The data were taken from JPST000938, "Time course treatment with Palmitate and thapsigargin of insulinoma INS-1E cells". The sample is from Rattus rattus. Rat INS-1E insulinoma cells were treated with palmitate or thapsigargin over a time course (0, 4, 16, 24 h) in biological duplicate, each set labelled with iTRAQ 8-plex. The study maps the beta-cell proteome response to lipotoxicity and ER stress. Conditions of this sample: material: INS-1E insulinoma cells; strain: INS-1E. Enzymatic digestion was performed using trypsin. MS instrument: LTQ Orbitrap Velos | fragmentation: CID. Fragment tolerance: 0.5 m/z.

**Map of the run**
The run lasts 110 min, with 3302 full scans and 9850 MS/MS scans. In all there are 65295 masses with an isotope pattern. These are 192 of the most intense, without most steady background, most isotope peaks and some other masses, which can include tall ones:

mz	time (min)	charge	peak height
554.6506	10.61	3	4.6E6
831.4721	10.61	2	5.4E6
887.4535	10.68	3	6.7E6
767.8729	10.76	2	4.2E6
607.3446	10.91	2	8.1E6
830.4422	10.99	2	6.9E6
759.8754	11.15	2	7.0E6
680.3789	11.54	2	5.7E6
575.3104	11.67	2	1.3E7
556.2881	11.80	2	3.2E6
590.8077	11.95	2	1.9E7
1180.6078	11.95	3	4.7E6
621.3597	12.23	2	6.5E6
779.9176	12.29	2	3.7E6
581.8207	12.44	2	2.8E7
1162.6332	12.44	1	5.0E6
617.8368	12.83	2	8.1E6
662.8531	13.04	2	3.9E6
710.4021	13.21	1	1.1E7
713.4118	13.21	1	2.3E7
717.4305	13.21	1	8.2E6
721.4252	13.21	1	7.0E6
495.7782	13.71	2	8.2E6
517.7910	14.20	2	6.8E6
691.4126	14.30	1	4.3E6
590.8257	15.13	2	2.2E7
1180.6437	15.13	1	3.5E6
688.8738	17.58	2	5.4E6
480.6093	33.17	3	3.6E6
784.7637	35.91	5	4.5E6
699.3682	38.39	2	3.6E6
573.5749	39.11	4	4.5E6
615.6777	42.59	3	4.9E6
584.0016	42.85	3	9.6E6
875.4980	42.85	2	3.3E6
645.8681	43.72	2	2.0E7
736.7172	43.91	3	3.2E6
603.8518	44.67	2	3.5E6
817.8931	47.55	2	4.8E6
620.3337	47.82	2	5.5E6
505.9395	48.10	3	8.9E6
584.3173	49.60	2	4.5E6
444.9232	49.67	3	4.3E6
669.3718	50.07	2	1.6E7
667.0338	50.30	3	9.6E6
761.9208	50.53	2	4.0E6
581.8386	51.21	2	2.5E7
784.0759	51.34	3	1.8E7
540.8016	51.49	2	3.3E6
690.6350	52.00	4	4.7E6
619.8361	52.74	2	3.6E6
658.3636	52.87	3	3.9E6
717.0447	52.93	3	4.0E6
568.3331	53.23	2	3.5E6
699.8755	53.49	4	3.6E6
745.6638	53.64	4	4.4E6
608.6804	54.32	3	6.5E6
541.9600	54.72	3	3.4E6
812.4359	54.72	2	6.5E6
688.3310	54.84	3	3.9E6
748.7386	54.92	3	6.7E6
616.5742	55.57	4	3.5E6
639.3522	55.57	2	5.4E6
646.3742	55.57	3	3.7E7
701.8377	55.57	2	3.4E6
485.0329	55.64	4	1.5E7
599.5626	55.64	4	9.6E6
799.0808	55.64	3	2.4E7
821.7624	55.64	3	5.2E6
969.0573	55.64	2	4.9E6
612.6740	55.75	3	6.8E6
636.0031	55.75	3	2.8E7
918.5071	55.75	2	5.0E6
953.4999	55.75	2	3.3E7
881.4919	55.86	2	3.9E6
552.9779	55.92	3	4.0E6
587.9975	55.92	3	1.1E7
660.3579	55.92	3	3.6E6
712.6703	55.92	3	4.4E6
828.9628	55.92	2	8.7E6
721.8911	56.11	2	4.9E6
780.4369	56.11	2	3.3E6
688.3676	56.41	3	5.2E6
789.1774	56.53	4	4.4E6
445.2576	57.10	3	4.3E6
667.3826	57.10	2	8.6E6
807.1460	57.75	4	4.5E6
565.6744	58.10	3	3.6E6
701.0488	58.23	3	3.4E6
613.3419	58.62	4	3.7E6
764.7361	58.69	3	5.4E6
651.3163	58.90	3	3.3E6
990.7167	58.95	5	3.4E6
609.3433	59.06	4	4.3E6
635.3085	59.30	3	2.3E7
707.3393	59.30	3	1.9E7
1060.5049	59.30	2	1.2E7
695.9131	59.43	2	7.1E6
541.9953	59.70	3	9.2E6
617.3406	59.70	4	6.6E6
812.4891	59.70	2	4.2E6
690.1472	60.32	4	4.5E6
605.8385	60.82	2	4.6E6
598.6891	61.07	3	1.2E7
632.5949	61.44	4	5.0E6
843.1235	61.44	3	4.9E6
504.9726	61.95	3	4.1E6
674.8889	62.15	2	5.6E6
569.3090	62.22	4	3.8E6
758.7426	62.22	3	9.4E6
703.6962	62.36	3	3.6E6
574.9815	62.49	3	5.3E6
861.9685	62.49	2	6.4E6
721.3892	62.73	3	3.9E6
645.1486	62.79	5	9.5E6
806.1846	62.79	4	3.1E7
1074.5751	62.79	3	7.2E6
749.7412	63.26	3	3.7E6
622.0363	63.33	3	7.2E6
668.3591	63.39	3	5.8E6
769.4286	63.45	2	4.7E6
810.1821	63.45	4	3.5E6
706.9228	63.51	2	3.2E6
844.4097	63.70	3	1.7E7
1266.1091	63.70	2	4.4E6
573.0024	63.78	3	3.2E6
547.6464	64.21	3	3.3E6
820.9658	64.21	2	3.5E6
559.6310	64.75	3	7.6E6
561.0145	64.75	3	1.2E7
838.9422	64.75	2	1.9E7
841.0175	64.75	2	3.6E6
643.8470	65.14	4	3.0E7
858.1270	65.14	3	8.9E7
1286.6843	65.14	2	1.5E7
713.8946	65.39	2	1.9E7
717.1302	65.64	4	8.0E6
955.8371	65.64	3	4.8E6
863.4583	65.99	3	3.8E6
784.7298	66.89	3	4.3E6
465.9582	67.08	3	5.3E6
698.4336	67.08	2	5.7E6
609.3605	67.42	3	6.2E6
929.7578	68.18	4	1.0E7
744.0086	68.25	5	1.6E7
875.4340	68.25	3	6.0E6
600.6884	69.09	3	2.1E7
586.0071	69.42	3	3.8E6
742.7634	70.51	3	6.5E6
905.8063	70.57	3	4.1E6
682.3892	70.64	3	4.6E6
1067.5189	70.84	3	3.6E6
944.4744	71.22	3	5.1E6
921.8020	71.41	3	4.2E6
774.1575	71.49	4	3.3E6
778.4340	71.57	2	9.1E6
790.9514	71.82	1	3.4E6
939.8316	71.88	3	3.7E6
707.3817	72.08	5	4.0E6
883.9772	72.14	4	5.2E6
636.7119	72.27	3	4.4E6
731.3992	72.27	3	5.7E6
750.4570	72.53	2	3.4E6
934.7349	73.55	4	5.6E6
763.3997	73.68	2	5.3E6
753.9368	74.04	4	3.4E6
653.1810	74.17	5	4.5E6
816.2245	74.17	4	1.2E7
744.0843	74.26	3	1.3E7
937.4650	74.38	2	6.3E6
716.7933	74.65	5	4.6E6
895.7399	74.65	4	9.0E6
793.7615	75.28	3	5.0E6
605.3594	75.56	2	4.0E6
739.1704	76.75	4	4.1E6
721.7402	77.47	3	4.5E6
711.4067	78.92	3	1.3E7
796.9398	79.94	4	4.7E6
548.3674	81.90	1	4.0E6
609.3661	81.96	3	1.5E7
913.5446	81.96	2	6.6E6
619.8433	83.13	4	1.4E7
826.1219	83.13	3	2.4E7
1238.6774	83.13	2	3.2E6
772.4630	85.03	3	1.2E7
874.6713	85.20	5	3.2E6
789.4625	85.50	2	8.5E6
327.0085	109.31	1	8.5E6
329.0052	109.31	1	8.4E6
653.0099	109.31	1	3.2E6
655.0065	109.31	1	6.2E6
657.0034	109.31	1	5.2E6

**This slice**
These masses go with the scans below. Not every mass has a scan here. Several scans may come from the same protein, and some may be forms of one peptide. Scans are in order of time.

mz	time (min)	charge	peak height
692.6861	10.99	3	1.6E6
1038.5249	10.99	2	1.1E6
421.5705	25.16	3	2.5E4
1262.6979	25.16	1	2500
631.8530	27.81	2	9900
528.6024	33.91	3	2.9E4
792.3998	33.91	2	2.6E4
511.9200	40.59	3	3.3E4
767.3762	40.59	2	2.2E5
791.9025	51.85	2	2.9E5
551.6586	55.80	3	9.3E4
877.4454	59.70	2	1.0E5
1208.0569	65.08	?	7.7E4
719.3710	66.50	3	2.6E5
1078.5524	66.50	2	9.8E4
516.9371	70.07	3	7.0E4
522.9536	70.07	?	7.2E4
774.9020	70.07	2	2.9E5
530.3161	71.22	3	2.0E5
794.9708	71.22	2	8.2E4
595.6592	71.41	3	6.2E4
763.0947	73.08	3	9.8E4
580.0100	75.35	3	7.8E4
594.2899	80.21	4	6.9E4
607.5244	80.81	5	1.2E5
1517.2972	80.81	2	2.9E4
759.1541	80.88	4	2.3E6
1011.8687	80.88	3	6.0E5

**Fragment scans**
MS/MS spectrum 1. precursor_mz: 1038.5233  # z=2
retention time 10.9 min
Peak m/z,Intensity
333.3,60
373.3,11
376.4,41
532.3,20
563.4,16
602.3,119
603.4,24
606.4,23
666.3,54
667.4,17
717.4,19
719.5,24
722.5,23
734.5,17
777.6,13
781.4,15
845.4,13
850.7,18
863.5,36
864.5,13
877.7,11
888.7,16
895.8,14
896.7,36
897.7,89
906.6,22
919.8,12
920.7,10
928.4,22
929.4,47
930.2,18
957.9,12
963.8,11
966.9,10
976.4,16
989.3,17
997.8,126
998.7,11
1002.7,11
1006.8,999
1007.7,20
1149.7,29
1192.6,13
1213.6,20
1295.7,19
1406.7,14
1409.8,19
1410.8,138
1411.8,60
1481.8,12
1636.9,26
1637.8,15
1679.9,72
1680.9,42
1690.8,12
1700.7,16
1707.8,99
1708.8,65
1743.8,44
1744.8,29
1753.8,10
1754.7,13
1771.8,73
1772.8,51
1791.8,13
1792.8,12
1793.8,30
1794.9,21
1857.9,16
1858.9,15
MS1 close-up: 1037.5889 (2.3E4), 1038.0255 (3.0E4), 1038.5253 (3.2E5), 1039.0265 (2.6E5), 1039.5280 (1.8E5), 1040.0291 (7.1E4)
Assigned peaks:
mz,ion
333.3,y3
376.4,b1
606.4,b3
666.3,y6
667.4,y6 M+1
863.5,b5
864.5,b5 M+1
1410.8,b7
1411.8,b7 M+1
1743.8,b10
1744.8,b10 M+1
Suggested sequence: [iTRAQ8plex]-ATEQEK[iTRAQ8plex]DAM[Oxidation]DSAR [very likely]
Source protein: Ecm29 proteasome adaptor and scaffold (Ecpas, A0A8I6A123, Rattus norvegicus)

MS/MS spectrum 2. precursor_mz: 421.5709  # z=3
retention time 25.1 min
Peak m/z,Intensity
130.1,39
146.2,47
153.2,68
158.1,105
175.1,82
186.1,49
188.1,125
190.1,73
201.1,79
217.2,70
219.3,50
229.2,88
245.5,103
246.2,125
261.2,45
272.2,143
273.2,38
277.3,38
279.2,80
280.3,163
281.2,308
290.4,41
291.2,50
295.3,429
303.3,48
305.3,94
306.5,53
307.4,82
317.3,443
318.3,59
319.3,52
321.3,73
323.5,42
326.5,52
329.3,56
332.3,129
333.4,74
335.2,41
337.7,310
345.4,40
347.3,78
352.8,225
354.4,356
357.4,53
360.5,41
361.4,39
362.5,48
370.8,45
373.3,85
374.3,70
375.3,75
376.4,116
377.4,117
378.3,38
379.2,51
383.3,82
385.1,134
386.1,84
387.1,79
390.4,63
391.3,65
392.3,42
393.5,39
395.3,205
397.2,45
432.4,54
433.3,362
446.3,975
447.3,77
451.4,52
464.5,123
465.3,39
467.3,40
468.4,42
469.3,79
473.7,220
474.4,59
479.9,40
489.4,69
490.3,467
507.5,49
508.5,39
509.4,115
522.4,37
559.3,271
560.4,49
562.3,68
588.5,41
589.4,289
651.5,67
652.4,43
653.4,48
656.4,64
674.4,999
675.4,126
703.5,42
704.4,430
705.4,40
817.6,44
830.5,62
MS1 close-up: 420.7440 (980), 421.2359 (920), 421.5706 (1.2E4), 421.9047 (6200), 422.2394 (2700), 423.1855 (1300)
Assigned peaks:
mz,ion
158.1,y1-NH3
175.1,y1
229.2,y2-NH3
246.2,y2
280.3,y5^2+
295.3,b3^2+
317.3,y3
337.7,y6^2+
352.8,b4^2+
433.3,b1
446.3,y4
447.3,y4 M+1
473.7,b6^2+
490.3,b2
509.4,b7^2+
559.3,y5
560.4,y5 M+1
589.4,b3
674.4,y6
675.4,y6 M+1
704.4,b4
705.4,b4 M+1
817.6,b5
830.5,y8
Suggested sequence: [iTRAQ8plex]-QGVDIEAAR [near certain]
Source protein: Protein phosphatase 1 regulatory subunit 12A (Ppp1r12a, Q10728, Rattus norvegicus)

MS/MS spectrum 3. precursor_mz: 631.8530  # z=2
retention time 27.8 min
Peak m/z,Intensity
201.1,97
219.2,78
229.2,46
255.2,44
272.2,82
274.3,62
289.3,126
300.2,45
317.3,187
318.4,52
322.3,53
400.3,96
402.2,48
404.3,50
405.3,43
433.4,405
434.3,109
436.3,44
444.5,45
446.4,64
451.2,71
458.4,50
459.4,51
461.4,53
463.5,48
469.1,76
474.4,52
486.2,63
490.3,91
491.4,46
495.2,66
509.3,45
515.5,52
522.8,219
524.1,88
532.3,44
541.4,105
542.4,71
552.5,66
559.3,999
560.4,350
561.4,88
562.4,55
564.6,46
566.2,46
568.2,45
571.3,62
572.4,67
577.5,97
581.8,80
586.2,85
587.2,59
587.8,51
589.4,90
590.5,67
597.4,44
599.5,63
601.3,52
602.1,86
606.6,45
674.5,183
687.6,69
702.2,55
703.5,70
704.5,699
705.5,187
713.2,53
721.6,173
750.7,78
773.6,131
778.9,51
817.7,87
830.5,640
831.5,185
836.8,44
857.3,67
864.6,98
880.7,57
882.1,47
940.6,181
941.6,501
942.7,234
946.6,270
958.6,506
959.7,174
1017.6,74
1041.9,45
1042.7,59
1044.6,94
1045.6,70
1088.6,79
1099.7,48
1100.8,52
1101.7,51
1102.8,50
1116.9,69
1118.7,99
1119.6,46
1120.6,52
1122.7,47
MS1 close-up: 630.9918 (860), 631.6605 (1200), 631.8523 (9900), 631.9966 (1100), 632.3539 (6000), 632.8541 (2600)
Same neutral mass as scan 2, at another charge, but 3 min later. Shared peaks include that scan's b2, b3, b4, y3, y4, y5, y6 and y8.
Assigned peaks:
mz,ion
229.2,y2-NH3
300.2,y3-NH3
317.3,y3
433.4,b1
434.3,b1 M+1
446.4,y4
490.3,b2
541.4,y5-H2O
559.3,y5
560.4,y5 M+1
572.4,b3-NH3
589.4,b3
674.5,y6
704.5,b4
705.5,b4 M+1
773.6,y7
830.5,y8
831.5,y8 M+1
946.6,b6
1017.6,b7
1088.6,b8
Suggested sequence: [iTRAQ8plex]-QGVDIEAAR [near certain]
Source protein: Protein phosphatase 1 regulatory subunit 12A (Ppp1r12a, Q10728, Rattus norvegicus)

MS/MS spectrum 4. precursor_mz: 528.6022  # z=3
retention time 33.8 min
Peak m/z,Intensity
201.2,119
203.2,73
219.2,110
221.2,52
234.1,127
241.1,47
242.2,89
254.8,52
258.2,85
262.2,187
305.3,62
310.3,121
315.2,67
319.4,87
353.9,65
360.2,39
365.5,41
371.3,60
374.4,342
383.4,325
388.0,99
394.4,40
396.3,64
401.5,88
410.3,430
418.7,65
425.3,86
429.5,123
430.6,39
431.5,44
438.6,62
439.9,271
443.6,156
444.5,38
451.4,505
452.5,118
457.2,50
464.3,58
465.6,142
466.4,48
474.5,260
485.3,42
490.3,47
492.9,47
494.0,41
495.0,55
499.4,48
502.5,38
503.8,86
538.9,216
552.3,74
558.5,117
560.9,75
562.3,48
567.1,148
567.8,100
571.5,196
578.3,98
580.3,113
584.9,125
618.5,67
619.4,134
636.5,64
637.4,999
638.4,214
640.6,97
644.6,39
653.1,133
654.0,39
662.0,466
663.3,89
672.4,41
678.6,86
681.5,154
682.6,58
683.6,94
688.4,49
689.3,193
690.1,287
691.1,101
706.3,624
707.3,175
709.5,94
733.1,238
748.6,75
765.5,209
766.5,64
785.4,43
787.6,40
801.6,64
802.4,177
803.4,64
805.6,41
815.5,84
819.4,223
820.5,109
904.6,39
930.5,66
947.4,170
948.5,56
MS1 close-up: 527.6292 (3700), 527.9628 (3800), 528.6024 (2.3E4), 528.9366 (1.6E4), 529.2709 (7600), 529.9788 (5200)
Assigned peaks:
mz,ion
234.1,a2
262.2,b2
319.4,y3^2+
383.4,y4^2+
410.3,b7^2+
439.9,y5^2+
451.4,y1
452.5,y1 M+1
464.3,b4
474.5,b8^2+
503.8,y6^2+
538.9,b9^2+
560.9,y7^2+
578.3,b5
618.5,y8^2+
619.4,y3-H2O
637.4,y3
638.4,y3 M+1
662.0,y9^2+
706.3,b6
707.3,b6 M+1
765.5,y4
766.5,y4 M+1
819.4,b7
820.5,b7 M+1
947.4,b8
948.5,b8 M+1
Suggested sequence: NFSDNQLQEGK[iTRAQ8plex] [near certain]
Source protein: Transgelin-2 (Tagln2, Q5XFX0, Rattus norvegicus)

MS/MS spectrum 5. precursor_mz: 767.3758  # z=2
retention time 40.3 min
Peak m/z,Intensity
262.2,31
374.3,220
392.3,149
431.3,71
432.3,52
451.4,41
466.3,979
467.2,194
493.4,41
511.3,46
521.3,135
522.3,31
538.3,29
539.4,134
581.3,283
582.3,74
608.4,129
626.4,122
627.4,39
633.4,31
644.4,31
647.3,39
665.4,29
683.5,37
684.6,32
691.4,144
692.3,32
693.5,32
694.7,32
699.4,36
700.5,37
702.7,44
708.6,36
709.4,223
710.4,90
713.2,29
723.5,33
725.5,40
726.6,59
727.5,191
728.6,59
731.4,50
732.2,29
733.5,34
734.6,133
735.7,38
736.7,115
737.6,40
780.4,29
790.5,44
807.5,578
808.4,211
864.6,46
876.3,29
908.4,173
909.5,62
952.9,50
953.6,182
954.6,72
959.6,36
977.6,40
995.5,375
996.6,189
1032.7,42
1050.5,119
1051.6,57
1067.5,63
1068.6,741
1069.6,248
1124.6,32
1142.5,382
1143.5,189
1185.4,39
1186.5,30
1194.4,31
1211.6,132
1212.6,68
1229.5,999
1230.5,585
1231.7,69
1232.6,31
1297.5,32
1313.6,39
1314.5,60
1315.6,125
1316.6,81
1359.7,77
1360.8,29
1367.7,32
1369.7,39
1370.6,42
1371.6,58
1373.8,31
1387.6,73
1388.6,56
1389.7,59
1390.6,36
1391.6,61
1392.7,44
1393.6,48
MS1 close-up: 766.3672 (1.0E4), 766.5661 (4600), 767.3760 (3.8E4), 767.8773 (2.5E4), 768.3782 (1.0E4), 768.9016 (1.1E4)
Assigned peaks:
mz,ion
392.3,b1
466.3,y3
467.2,y3 M+1
511.3,a2
521.3,b2-H2O
522.3,b2-H2O M+1
539.4,b2
581.3,y4
582.3,y4 M+1
608.4,b3-H2O
626.4,b3
627.4,b3 M+1
699.4,a4
709.4,b4-H2O
710.4,y5
727.5,b4
728.6,b4 M+1
790.5,y6-NH3
807.5,y6
808.4,y6 M+1
908.4,y7
909.5,y7 M+1
953.6,b6
954.6,b6 M+1
995.5,y8
996.6,y8 M+1
1050.5,b7-H2O
1051.6,b7-H2O M+1
1068.6,b7
1069.6,b7 M+1
1124.6,y9-H2O
1142.5,y9
1143.5,y9 M+1
1359.7,b9
1360.8,b9 M+1
Suggested sequence: [iTRAQ8plex]-SFSTPEDYQR [near certain]
Source protein: RNA binding motif protein 7 (Rbm7, A0A8I6ACC7, Rattus norvegicus)

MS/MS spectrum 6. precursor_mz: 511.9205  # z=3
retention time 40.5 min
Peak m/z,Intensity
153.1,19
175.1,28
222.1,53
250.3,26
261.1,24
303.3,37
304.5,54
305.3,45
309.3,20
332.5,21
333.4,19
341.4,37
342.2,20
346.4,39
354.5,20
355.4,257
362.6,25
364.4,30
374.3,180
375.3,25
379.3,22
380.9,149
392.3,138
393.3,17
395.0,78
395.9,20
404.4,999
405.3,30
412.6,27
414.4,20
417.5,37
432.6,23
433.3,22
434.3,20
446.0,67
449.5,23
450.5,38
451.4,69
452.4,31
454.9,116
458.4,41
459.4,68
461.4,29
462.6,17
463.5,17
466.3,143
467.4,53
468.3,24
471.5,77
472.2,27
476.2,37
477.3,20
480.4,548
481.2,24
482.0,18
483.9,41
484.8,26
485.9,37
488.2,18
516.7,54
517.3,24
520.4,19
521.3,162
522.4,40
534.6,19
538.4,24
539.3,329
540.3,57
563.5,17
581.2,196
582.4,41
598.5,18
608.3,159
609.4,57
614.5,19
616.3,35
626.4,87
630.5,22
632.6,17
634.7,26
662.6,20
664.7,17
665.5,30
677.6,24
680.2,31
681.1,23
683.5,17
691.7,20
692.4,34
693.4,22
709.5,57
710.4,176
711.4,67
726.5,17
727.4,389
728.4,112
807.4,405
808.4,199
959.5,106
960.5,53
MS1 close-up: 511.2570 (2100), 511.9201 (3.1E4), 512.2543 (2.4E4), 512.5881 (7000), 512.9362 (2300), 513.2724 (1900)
Same neutral mass as scan 5, at another charge and at about the same time. Recurring here: that scan's b1, b2, b3, b4, y3, y4, y5 and y6.
Assigned peaks:
mz,ion
175.1,y1
303.3,y2
355.4,y5^2+ or b4-H2O^2+
392.3,b1
393.3,b1 M+1
404.4,y6^2+
454.9,y7^2+
466.3,y3
467.4,y3 M+1
521.3,b2-H2O
522.4,b2-H2O M+1
539.3,b2
540.3,b2 M+1
581.2,y4
582.4,y4 M+1
608.3,b3-H2O
609.4,b3-H2O M+1
626.4,b3
710.4,y5
711.4,y5 M+1
727.4,b4
728.4,b4 M+1
807.4,y6
808.4,y6 M+1
Suggested sequence: [iTRAQ8plex]-SFSTPEDYQR [near certain]
Source protein: RNA binding motif protein 7 (Rbm7, A0A8I6ACC7, Rattus norvegicus)

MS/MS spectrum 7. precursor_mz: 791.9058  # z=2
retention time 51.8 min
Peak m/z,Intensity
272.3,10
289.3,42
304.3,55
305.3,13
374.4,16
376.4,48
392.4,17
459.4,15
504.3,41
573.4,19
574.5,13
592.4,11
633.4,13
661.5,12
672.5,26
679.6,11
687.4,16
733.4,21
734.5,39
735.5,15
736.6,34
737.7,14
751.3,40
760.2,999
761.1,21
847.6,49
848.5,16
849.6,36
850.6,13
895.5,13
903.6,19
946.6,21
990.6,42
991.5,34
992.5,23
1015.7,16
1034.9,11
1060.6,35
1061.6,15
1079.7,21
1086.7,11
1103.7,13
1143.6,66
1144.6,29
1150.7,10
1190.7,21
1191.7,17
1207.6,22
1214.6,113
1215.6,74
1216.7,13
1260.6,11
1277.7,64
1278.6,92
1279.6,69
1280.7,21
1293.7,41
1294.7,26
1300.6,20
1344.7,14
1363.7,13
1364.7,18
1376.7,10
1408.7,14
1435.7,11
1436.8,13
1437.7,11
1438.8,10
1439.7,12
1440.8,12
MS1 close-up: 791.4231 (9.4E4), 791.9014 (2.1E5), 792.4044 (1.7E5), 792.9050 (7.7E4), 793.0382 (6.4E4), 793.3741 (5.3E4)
Assigned peaks:
mz,ion
304.3,y2
376.4,b1
504.3,y4
734.5,y6
735.5,y6 M+1
736.6,b4
737.7,b4 M+1
847.6,y7
848.5,y7 M+1
849.6,b5
850.6,b5 M+1
946.6,y8
1060.6,y9
1079.7,b7
1190.7,y10-NH3
1191.7,y10-NH3 M+1
1207.6,y10
Suggested sequence: [iTRAQ8plex]-AM[Oxidation]NVLTEAEER [very likely]
Source protein: Structural maintenance of chromosomes protein (Smc2, D4A5Q2, Rattus norvegicus)

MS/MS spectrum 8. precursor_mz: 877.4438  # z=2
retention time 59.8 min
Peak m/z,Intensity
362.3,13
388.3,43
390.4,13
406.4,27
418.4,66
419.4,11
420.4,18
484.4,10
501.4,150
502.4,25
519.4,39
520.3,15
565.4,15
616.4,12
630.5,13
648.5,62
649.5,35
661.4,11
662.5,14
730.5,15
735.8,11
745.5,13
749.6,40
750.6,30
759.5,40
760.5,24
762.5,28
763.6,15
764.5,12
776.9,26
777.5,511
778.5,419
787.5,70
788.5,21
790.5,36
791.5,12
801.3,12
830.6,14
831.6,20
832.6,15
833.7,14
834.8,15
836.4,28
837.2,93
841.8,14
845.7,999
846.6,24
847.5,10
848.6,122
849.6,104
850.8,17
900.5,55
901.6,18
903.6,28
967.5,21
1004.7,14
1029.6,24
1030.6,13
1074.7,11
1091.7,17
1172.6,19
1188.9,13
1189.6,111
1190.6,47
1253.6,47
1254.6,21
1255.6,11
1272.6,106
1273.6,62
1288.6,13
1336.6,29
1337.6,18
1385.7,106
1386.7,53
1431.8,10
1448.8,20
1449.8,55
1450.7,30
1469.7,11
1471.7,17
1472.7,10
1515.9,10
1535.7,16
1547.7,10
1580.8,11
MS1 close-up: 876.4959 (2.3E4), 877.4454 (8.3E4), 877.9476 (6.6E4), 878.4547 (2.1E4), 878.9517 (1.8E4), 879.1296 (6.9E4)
Assigned peaks:
mz,ion
418.4,b1
419.4,b1 M+1
501.4,y4
502.4,y4 M+1
787.5,y7
788.5,y7 M+1
836.4,b4-H2O
900.5,y8
901.6,y8 M+1
967.5,b5
1029.6,y9
1030.6,y9 M+1
1189.6,y10
1190.6,y10 M+1
1253.6,b8
1254.6,b8 M+1
1336.6,y11
1337.6,y11 M+1
1448.8,b10-NH3
Suggested sequence: [iTRAQ8plex]-LM[Oxidation]C[Carbamidomethyl]ELGNDVINR [very likely]
Source protein: Arf-GAP with coiled-coil, ANK repeat and PH domain-containing protein 2 (Acap2, Q5FVC7, Rattus norvegicus)

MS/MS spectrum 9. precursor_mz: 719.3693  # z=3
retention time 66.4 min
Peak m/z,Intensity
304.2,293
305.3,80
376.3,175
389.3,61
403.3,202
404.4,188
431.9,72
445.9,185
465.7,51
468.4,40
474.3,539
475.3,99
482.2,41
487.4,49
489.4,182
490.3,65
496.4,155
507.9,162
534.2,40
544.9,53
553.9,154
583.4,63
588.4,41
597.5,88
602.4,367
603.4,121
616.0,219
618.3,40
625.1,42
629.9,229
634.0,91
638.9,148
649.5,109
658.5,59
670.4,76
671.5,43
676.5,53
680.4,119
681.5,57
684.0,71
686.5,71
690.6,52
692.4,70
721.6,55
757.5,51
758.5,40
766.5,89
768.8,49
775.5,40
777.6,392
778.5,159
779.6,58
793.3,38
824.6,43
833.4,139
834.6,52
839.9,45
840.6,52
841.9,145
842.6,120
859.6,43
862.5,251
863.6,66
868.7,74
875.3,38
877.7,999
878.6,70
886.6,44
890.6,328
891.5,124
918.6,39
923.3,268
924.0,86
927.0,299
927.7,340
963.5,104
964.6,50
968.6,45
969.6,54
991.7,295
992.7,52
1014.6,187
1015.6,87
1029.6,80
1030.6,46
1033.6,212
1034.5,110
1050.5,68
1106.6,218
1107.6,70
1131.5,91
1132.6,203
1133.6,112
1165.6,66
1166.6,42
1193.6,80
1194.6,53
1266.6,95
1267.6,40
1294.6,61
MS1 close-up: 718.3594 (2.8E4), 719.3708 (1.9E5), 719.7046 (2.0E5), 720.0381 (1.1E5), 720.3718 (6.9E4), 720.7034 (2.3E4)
Assigned peaks:
mz,ion
304.2,y2
376.3,b1
403.3,y3
445.9,b5^2+
474.3,y4
475.3,y4 M+1
489.4,b2
490.3,b2 M+1
583.4,y10^2+
597.5,b8^2+
602.4,y5
603.4,y5 M+1
634.0,y11^2+
638.9,b9-H2O^2+
649.5,b3
690.6,y12^2+
777.6,b4
778.5,b4 M+1
841.9,b12^2+
862.5,y7
863.6,y7 M+1
877.7,b13^2+
890.6,b5
891.5,b5 M+1
927.0,b14^2+
963.5,y8
964.6,y8 M+1
991.7,b6 or b15^2+
1033.6,y9-NH3
1034.5,y9-NH3 M+1
1050.5,y9
1106.6,b7
1107.6,b7 M+1
1165.6,y10
1166.6,y10 M+1
1193.6,b8
1194.6,b8 M+1
1266.6,y11
1267.6,y11 M+1
1294.6,b9
Suggested sequence: [iTRAQ8plex]-ALC[Carbamidomethyl]QITDSTM[Oxidation]LQAVER [near certain]
Source protein: Coatomer subunit gamma-1 (Copg1, Q4AEF8, Rattus norvegicus)

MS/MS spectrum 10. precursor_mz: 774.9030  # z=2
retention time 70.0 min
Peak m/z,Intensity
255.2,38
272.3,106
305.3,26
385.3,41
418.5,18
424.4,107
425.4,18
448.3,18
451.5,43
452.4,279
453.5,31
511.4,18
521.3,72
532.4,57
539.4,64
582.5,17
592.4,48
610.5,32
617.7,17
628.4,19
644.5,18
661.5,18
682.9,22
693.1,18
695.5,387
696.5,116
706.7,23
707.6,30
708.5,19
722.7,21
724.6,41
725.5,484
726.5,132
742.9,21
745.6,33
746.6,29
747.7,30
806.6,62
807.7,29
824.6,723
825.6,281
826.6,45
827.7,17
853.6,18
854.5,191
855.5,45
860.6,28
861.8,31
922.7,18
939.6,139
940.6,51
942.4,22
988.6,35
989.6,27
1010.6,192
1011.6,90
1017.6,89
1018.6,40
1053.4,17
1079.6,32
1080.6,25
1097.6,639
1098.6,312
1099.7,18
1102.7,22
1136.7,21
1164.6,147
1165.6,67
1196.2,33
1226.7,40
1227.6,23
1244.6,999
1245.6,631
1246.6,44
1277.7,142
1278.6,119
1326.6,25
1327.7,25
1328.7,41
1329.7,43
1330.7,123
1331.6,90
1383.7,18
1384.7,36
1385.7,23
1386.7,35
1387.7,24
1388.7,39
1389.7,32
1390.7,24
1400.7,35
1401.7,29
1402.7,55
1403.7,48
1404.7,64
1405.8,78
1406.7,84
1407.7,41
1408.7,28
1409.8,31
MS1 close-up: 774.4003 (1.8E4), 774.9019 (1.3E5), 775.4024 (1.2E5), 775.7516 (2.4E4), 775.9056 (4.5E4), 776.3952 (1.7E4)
Assigned peaks:
mz,ion
255.2,y2-NH3
272.3,y2
385.3,y3
424.4,a1
452.4,b1
453.5,b1 M+1
511.4,a2
521.3,b2-H2O
532.4,y4
539.4,b2
582.5,a3
592.4,b3-H2O
610.5,b3
695.5,y5
696.5,y5 M+1
707.6,b4-H2O
725.5,b4
726.5,b4 M+1
806.6,y6-H2O
807.7,y6-H2O M+1
824.6,y6
825.6,y6 M+1
854.5,b5
855.5,b5 M+1
939.6,y7
940.6,y7 M+1
1010.6,y8
1011.6,y8 M+1
1017.6,b6
1018.6,b6 M+1
1079.6,y9-H2O
1097.6,y9
1098.6,y9 M+1
1164.6,b7
1165.6,b7 M+1
1277.7,b8
1278.6,b8 M+1
Suggested sequence: [iTRAQ8plex]-FSADEYFIPR [near certain]
Source protein: Protein archease (Zbtb8os, A0ABK0LUJ7, Rattus norvegicus)

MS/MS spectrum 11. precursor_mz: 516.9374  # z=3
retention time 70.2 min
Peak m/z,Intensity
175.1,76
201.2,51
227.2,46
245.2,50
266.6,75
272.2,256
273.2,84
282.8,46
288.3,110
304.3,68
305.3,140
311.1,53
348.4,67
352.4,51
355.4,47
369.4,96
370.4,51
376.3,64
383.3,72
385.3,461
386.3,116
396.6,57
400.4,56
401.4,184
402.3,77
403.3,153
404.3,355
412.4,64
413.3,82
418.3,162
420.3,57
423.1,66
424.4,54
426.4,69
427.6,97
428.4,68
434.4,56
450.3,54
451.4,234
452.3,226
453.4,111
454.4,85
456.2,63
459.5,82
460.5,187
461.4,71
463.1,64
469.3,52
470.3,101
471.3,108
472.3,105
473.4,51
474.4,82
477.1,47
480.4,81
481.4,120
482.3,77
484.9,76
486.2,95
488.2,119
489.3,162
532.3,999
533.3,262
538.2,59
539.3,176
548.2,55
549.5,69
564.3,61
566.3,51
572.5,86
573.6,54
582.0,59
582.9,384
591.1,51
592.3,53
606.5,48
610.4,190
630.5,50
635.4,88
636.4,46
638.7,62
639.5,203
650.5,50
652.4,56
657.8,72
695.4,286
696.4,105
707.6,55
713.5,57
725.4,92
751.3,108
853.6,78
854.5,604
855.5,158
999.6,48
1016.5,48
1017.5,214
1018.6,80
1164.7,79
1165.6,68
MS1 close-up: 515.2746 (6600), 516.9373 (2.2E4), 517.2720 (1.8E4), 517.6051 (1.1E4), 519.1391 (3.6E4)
Same neutral mass as scan 10, at another charge and at about the same time. Shared peaks include scan 10's b4, b5, b6, b7, y2, y3, y4 and y5.
Assigned peaks:
mz,ion
175.1,y1
272.2,y2
348.4,y5^2+
385.3,y3
386.3,y3 M+1
424.4,a1
427.6,b5^2+
470.3,y7^2+
532.3,y4
533.3,y4 M+1
539.3,b2
549.5,y9^2+
582.9,b7^2+
610.4,b3
639.5,b8^2+
695.4,y5
696.4,y5 M+1
725.4,b4
854.5,b5
855.5,b5 M+1
1017.5,b6
1018.6,b6 M+1
1164.7,b7
1165.6,b7 M+1
Suggested sequence: [iTRAQ8plex]-FSADEYFIPR [near certain]
Source protein: Protein archease (Zbtb8os, A0ABK0LUJ7, Rattus norvegicus)

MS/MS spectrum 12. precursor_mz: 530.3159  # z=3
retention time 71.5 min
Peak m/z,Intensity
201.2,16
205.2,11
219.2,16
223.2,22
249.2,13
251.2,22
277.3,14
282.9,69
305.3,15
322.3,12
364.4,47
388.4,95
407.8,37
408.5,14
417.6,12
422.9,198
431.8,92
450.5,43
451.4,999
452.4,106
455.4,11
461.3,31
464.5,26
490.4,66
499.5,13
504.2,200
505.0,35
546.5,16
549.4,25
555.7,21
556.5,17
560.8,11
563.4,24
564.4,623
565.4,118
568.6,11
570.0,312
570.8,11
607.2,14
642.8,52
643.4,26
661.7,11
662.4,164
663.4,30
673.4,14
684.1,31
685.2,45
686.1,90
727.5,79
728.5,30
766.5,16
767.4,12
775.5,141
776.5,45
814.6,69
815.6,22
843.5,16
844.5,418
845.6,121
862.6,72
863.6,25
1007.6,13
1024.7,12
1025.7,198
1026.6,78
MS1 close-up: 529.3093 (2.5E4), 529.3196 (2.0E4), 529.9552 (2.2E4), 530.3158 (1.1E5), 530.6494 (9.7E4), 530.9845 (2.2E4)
Assigned peaks:
mz,ion
282.9,y2^2+
364.4,y3^2+
388.4,b4^2+
407.8,y4^2+
422.9,b5-H2O^2+
431.8,b5^2+
451.4,y1
452.4,y1 M+1
464.5,y5^2+
504.2,b6-H2O^2+
549.4,b2
564.4,y2
565.4,y2 M+1
570.0,b7^2+
662.4,b3
663.4,b3 M+1
727.5,y3
728.5,y3 M+1
775.5,b4
776.5,b4 M+1
814.6,y4
815.6,y4 M+1
844.5,b5-H2O
845.6,b5-H2O M+1
862.6,b5
863.6,b5 M+1
1025.7,b6
1026.6,b6 M+1
Suggested sequence: [iTRAQ8plex]-DELLSYIK[iTRAQ8plex] [near certain]
Source protein: CCA tRNA nucleotidyltransferase 1, mitochondrial (Trnt1, Q4VBH2, Rattus norvegicus)

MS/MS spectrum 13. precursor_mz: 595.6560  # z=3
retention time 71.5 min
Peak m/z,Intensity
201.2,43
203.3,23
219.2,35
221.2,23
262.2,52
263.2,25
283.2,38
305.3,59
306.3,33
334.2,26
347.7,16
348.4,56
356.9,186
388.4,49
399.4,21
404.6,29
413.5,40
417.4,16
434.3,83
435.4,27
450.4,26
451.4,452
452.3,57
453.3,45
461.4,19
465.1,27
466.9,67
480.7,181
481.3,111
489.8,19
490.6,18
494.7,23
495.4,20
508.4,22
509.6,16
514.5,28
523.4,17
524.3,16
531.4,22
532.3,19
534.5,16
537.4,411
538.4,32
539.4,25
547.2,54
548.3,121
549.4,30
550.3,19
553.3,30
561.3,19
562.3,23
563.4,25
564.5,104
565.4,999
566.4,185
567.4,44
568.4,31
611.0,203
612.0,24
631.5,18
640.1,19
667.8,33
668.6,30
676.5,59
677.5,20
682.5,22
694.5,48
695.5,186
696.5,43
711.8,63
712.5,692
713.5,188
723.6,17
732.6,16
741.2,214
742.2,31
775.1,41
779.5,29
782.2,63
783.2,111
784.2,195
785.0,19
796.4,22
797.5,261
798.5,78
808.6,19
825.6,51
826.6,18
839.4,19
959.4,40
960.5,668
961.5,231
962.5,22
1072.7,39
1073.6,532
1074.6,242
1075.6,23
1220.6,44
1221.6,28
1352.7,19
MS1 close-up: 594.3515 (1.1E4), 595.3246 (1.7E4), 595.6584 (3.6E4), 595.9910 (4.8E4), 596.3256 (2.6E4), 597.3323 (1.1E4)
Assigned peaks:
mz,ion
283.2,y2^2+
356.9,y3^2+
399.4,b4^2+
413.5,y4^2+
434.3,b1
435.4,b1 M+1
451.4,y1
452.3,y1 M+1
480.7,b5^2+
537.4,b6^2+
548.3,y2-NH3
549.4,y2-NH3 M+1
553.3,a2
563.4,b2-H2O
565.4,y2
566.4,y2 M+1
611.0,b7^2+
676.5,y8^2+
682.5,b3
694.5,y3-H2O
695.5,y3-NH3
696.5,y3-NH3 M+1
712.5,y3
713.5,y3 M+1
797.5,b4
798.5,b4 M+1
825.6,y4
826.6,y4 M+1
960.5,b5
961.5,b5 M+1
1073.6,b6
1074.6,b6 M+1
1220.6,b7
1221.6,b7 M+1
Suggested sequence: [iTRAQ8plex]-EFTDYLFNK[iTRAQ8plex] [very likely]
Source protein: SOS Ras/Rho guanine nucleotide exchange factor 2 (Sos2, A0ABK0M1M3, Rattus norvegicus)

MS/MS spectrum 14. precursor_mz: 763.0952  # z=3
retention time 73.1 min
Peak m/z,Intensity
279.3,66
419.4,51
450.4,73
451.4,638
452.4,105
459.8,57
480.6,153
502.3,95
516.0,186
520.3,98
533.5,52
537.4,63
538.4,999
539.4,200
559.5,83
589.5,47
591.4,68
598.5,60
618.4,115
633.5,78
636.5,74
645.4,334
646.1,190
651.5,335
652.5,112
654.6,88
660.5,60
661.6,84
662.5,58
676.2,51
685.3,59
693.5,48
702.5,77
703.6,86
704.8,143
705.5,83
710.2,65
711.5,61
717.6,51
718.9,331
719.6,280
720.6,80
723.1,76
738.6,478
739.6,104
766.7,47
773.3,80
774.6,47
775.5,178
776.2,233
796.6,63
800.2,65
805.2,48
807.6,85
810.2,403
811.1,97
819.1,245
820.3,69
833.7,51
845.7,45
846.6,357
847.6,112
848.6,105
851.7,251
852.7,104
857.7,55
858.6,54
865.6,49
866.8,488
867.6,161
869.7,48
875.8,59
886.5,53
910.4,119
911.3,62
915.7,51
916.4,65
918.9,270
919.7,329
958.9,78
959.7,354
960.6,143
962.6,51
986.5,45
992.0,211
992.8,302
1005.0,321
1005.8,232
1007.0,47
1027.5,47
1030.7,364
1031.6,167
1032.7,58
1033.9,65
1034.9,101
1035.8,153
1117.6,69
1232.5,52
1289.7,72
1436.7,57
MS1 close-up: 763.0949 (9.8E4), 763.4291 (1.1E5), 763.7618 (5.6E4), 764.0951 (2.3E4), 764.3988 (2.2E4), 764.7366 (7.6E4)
Assigned peaks:
mz,ion
419.4,b1
451.4,y1
452.4,y1 M+1
480.6,b6^2+
516.0,b7^2+
538.4,y2
539.4,y2 M+1
559.5,b8^2+
618.4,b3
633.5,y3-H2O
636.5,b10-H2O^2+
645.4,b10^2+
651.5,y3
652.5,y3 M+1
718.9,b11^2+
738.6,y4
739.6,y4 M+1
775.5,b12^2+
810.2,b13-H2O^2+
819.1,b13^2+
833.7,y5-H2O
846.6,b5
847.6,b5 M+1
851.7,y5
852.7,y5 M+1
866.8,b14-H2O^2+
959.7,b6
960.6,b6 M+1
1030.7,b7
1031.6,b7 M+1
1117.6,b8
1289.7,b10
1436.7,b11
Suggested sequence: [iTRAQ8plex]-NAQEVLASDGFLSLSK[iTRAQ8plex] [near certain]
Source protein: BTB/POZ domain-containing protein 9 (Btbd9, Q5PQR3, Rattus norvegicus)

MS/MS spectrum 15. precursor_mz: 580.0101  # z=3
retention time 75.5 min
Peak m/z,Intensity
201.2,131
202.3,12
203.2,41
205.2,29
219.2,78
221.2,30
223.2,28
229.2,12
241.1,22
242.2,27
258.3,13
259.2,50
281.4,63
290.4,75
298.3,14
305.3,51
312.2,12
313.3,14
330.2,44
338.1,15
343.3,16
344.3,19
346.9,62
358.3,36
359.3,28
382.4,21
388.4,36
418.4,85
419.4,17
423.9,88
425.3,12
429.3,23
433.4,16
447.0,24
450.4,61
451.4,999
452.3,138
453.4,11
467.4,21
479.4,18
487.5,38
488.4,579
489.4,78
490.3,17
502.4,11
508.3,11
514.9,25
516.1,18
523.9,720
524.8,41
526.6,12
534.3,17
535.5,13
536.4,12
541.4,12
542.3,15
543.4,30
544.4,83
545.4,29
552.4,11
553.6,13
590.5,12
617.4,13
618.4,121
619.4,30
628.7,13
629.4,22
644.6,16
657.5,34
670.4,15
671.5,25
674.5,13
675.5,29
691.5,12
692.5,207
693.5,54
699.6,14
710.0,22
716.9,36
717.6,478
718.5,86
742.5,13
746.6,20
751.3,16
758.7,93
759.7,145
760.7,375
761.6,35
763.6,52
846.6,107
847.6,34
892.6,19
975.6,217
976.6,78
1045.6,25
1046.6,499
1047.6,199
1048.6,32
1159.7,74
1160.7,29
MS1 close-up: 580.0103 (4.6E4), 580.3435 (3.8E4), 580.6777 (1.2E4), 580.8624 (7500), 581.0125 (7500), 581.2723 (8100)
Assigned peaks:
mz,ion
290.4,y2^2+
346.9,y3^2+
382.4,y4^2+
418.4,b1
419.4,b1 M+1
423.9,b5^2+
447.0,y5^2+
451.4,y1
452.3,y1 M+1
488.4,b6^2+
514.9,b7-H2O^2+
523.9,b7^2+
618.4,b3
619.4,b3 M+1
675.5,y3-NH3
692.5,y3
693.5,y3 M+1
717.6,b4
718.5,b4 M+1
763.6,y4
846.6,b5
847.6,b5 M+1
975.6,b6
976.6,b6 M+1
1046.6,b7
1047.6,b7 M+1
1159.7,b8
1160.7,b8 M+1
Suggested sequence: [iTRAQ8plex]-LAEVEEALQK[iTRAQ8plex] [near certain]
Source protein: Keratin, type II cytoskeletal 7 (Krt7, A6KCP5, Rattus norvegicus) (or a close relative)

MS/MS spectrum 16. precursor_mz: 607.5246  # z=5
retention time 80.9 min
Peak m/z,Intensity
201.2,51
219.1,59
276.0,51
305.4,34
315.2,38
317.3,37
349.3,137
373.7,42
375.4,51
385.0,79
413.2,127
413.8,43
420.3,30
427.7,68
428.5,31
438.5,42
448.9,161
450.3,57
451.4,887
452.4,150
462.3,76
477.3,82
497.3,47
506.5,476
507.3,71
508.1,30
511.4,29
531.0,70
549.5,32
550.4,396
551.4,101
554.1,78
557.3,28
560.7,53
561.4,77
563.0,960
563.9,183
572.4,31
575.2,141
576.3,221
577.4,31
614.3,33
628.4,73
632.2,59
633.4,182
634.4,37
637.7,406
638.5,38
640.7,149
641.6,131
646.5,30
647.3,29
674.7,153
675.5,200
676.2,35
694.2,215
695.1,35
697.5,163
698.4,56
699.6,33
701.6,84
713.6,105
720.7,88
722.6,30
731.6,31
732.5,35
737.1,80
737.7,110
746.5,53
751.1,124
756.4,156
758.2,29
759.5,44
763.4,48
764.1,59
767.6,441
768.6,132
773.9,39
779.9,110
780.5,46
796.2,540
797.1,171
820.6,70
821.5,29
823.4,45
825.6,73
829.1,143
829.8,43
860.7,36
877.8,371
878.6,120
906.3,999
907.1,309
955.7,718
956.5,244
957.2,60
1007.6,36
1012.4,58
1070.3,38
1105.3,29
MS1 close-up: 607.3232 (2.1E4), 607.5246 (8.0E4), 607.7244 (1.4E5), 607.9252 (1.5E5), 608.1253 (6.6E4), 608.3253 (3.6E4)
Assigned peaks:
mz,ion
349.3,y3^2+
413.2,y5^2+
420.3,b1
448.9,y6^2+
451.4,y1
452.4,y1 M+1
477.3,b2
506.5,y7^2+
550.4,y2
551.4,y2 M+1
563.0,y8^2+
576.3,b3
577.4,b3 M+1
633.4,b4
634.4,b4 M+1
637.7,b9^2+
694.2,b10^2+
697.5,y3
698.4,y3 M+1
713.6,y11-H2O^2+
720.7,y17^3+
722.6,y11^2+
746.5,b5
751.1,y12^2+
767.6,b11^2+
796.2,b12^2+
825.6,y5
877.8,b13^2+
906.3,b14^2+
955.7,b15^2+
Suggested sequence: [iTRAQ8plex]-N[Deamidated]GVGLEFNHLFGYGVLDAGAM[Oxidation]VK[iTRAQ8plex] [near certain]
Source protein: Neuroendocrine convertase 2 (Pcsk2, P28841, Rattus norvegicus)

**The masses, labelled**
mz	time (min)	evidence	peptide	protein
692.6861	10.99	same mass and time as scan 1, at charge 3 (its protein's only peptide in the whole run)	[iTRAQ8plex]-ATEQEK[iTRAQ8plex]DAM[Oxidation]DSAR	Ecpas (rests on one peptide)
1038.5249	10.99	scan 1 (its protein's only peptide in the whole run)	[iTRAQ8plex]-ATEQEK[iTRAQ8plex]DAM[Oxidation]DSAR	Ecpas (rests on one peptide)
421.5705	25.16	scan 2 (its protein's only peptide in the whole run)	[iTRAQ8plex]-QGVDIEAAR	Ppp1r12a (rests on one peptide)
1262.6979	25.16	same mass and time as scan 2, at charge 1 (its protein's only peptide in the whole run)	[iTRAQ8plex]-QGVDIEAAR	Ppp1r12a (rests on one peptide)
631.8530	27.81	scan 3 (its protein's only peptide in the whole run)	[iTRAQ8plex]-QGVDIEAAR	Ppp1r12a (rests on one peptide)
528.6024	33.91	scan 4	NFSDNQLQEGK[iTRAQ8plex]	Tagln2
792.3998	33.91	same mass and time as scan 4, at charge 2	NFSDNQLQEGK[iTRAQ8plex]	Tagln2
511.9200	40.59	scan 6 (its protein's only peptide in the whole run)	[iTRAQ8plex]-SFSTPEDYQR	Rbm7 (rests on one peptide)
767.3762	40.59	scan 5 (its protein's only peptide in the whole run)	[iTRAQ8plex]-SFSTPEDYQR	Rbm7 (rests on one peptide)
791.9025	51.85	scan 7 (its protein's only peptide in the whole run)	[iTRAQ8plex]-AM[Oxidation]NVLTEAEER	Smc2 (rests on one peptide)
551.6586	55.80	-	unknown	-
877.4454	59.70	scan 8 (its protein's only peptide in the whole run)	[iTRAQ8plex]-LM[Oxidation]C[Carbamidomethyl]ELGNDVINR	Acap2 (rests on one peptide)
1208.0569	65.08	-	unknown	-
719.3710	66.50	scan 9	[iTRAQ8plex]-ALC[Carbamidomethyl]QITDSTM[Oxidation]LQAVER	Copg1
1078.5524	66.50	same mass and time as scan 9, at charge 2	[iTRAQ8plex]-ALC[Carbamidomethyl]QITDSTM[Oxidation]LQAVER	Copg1
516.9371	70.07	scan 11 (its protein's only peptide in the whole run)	[iTRAQ8plex]-FSADEYFIPR	Zbtb8os (rests on one peptide)
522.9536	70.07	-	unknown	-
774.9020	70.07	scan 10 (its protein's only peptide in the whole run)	[iTRAQ8plex]-FSADEYFIPR	Zbtb8os (rests on one peptide)
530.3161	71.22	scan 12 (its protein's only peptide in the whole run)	[iTRAQ8plex]-DELLSYIK[iTRAQ8plex]	Trnt1 (rests on one peptide)
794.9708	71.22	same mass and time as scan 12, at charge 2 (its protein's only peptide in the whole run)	[iTRAQ8plex]-DELLSYIK[iTRAQ8plex]	Trnt1 (rests on one peptide)
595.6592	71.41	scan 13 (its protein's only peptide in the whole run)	[iTRAQ8plex]-EFTDYLFNK[iTRAQ8plex]	Sos2 (rests on one peptide)
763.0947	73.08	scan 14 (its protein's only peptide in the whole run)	[iTRAQ8plex]-NAQEVLASDGFLSLSK[iTRAQ8plex]	Btbd9 (rests on one peptide)
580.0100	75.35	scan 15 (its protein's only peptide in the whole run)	[iTRAQ8plex]-LAEVEEALQK[iTRAQ8plex]	Krt7 (or a close relative) (rests on one peptide)
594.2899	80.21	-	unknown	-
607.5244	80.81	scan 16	[iTRAQ8plex]-N[Deamidated]GVGLEFNHLFGYGVLDAGAM[Oxidation]VK[iTRAQ8plex]	Pcsk2
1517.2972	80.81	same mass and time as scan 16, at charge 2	[iTRAQ8plex]-N[Deamidated]GVGLEFNHLFGYGVLDAGAM[Oxidation]VK[iTRAQ8plex]	Pcsk2
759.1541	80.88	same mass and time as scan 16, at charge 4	[iTRAQ8plex]-N[Deamidated]GVGLEFNHLFGYGVLDAGAM[Oxidation]VK[iTRAQ8plex]	Pcsk2
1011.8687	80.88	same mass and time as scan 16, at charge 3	[iTRAQ8plex]-N[Deamidated]GVGLEFNHLFGYGVLDAGAM[Oxidation]VK[iTRAQ8plex]	Pcsk2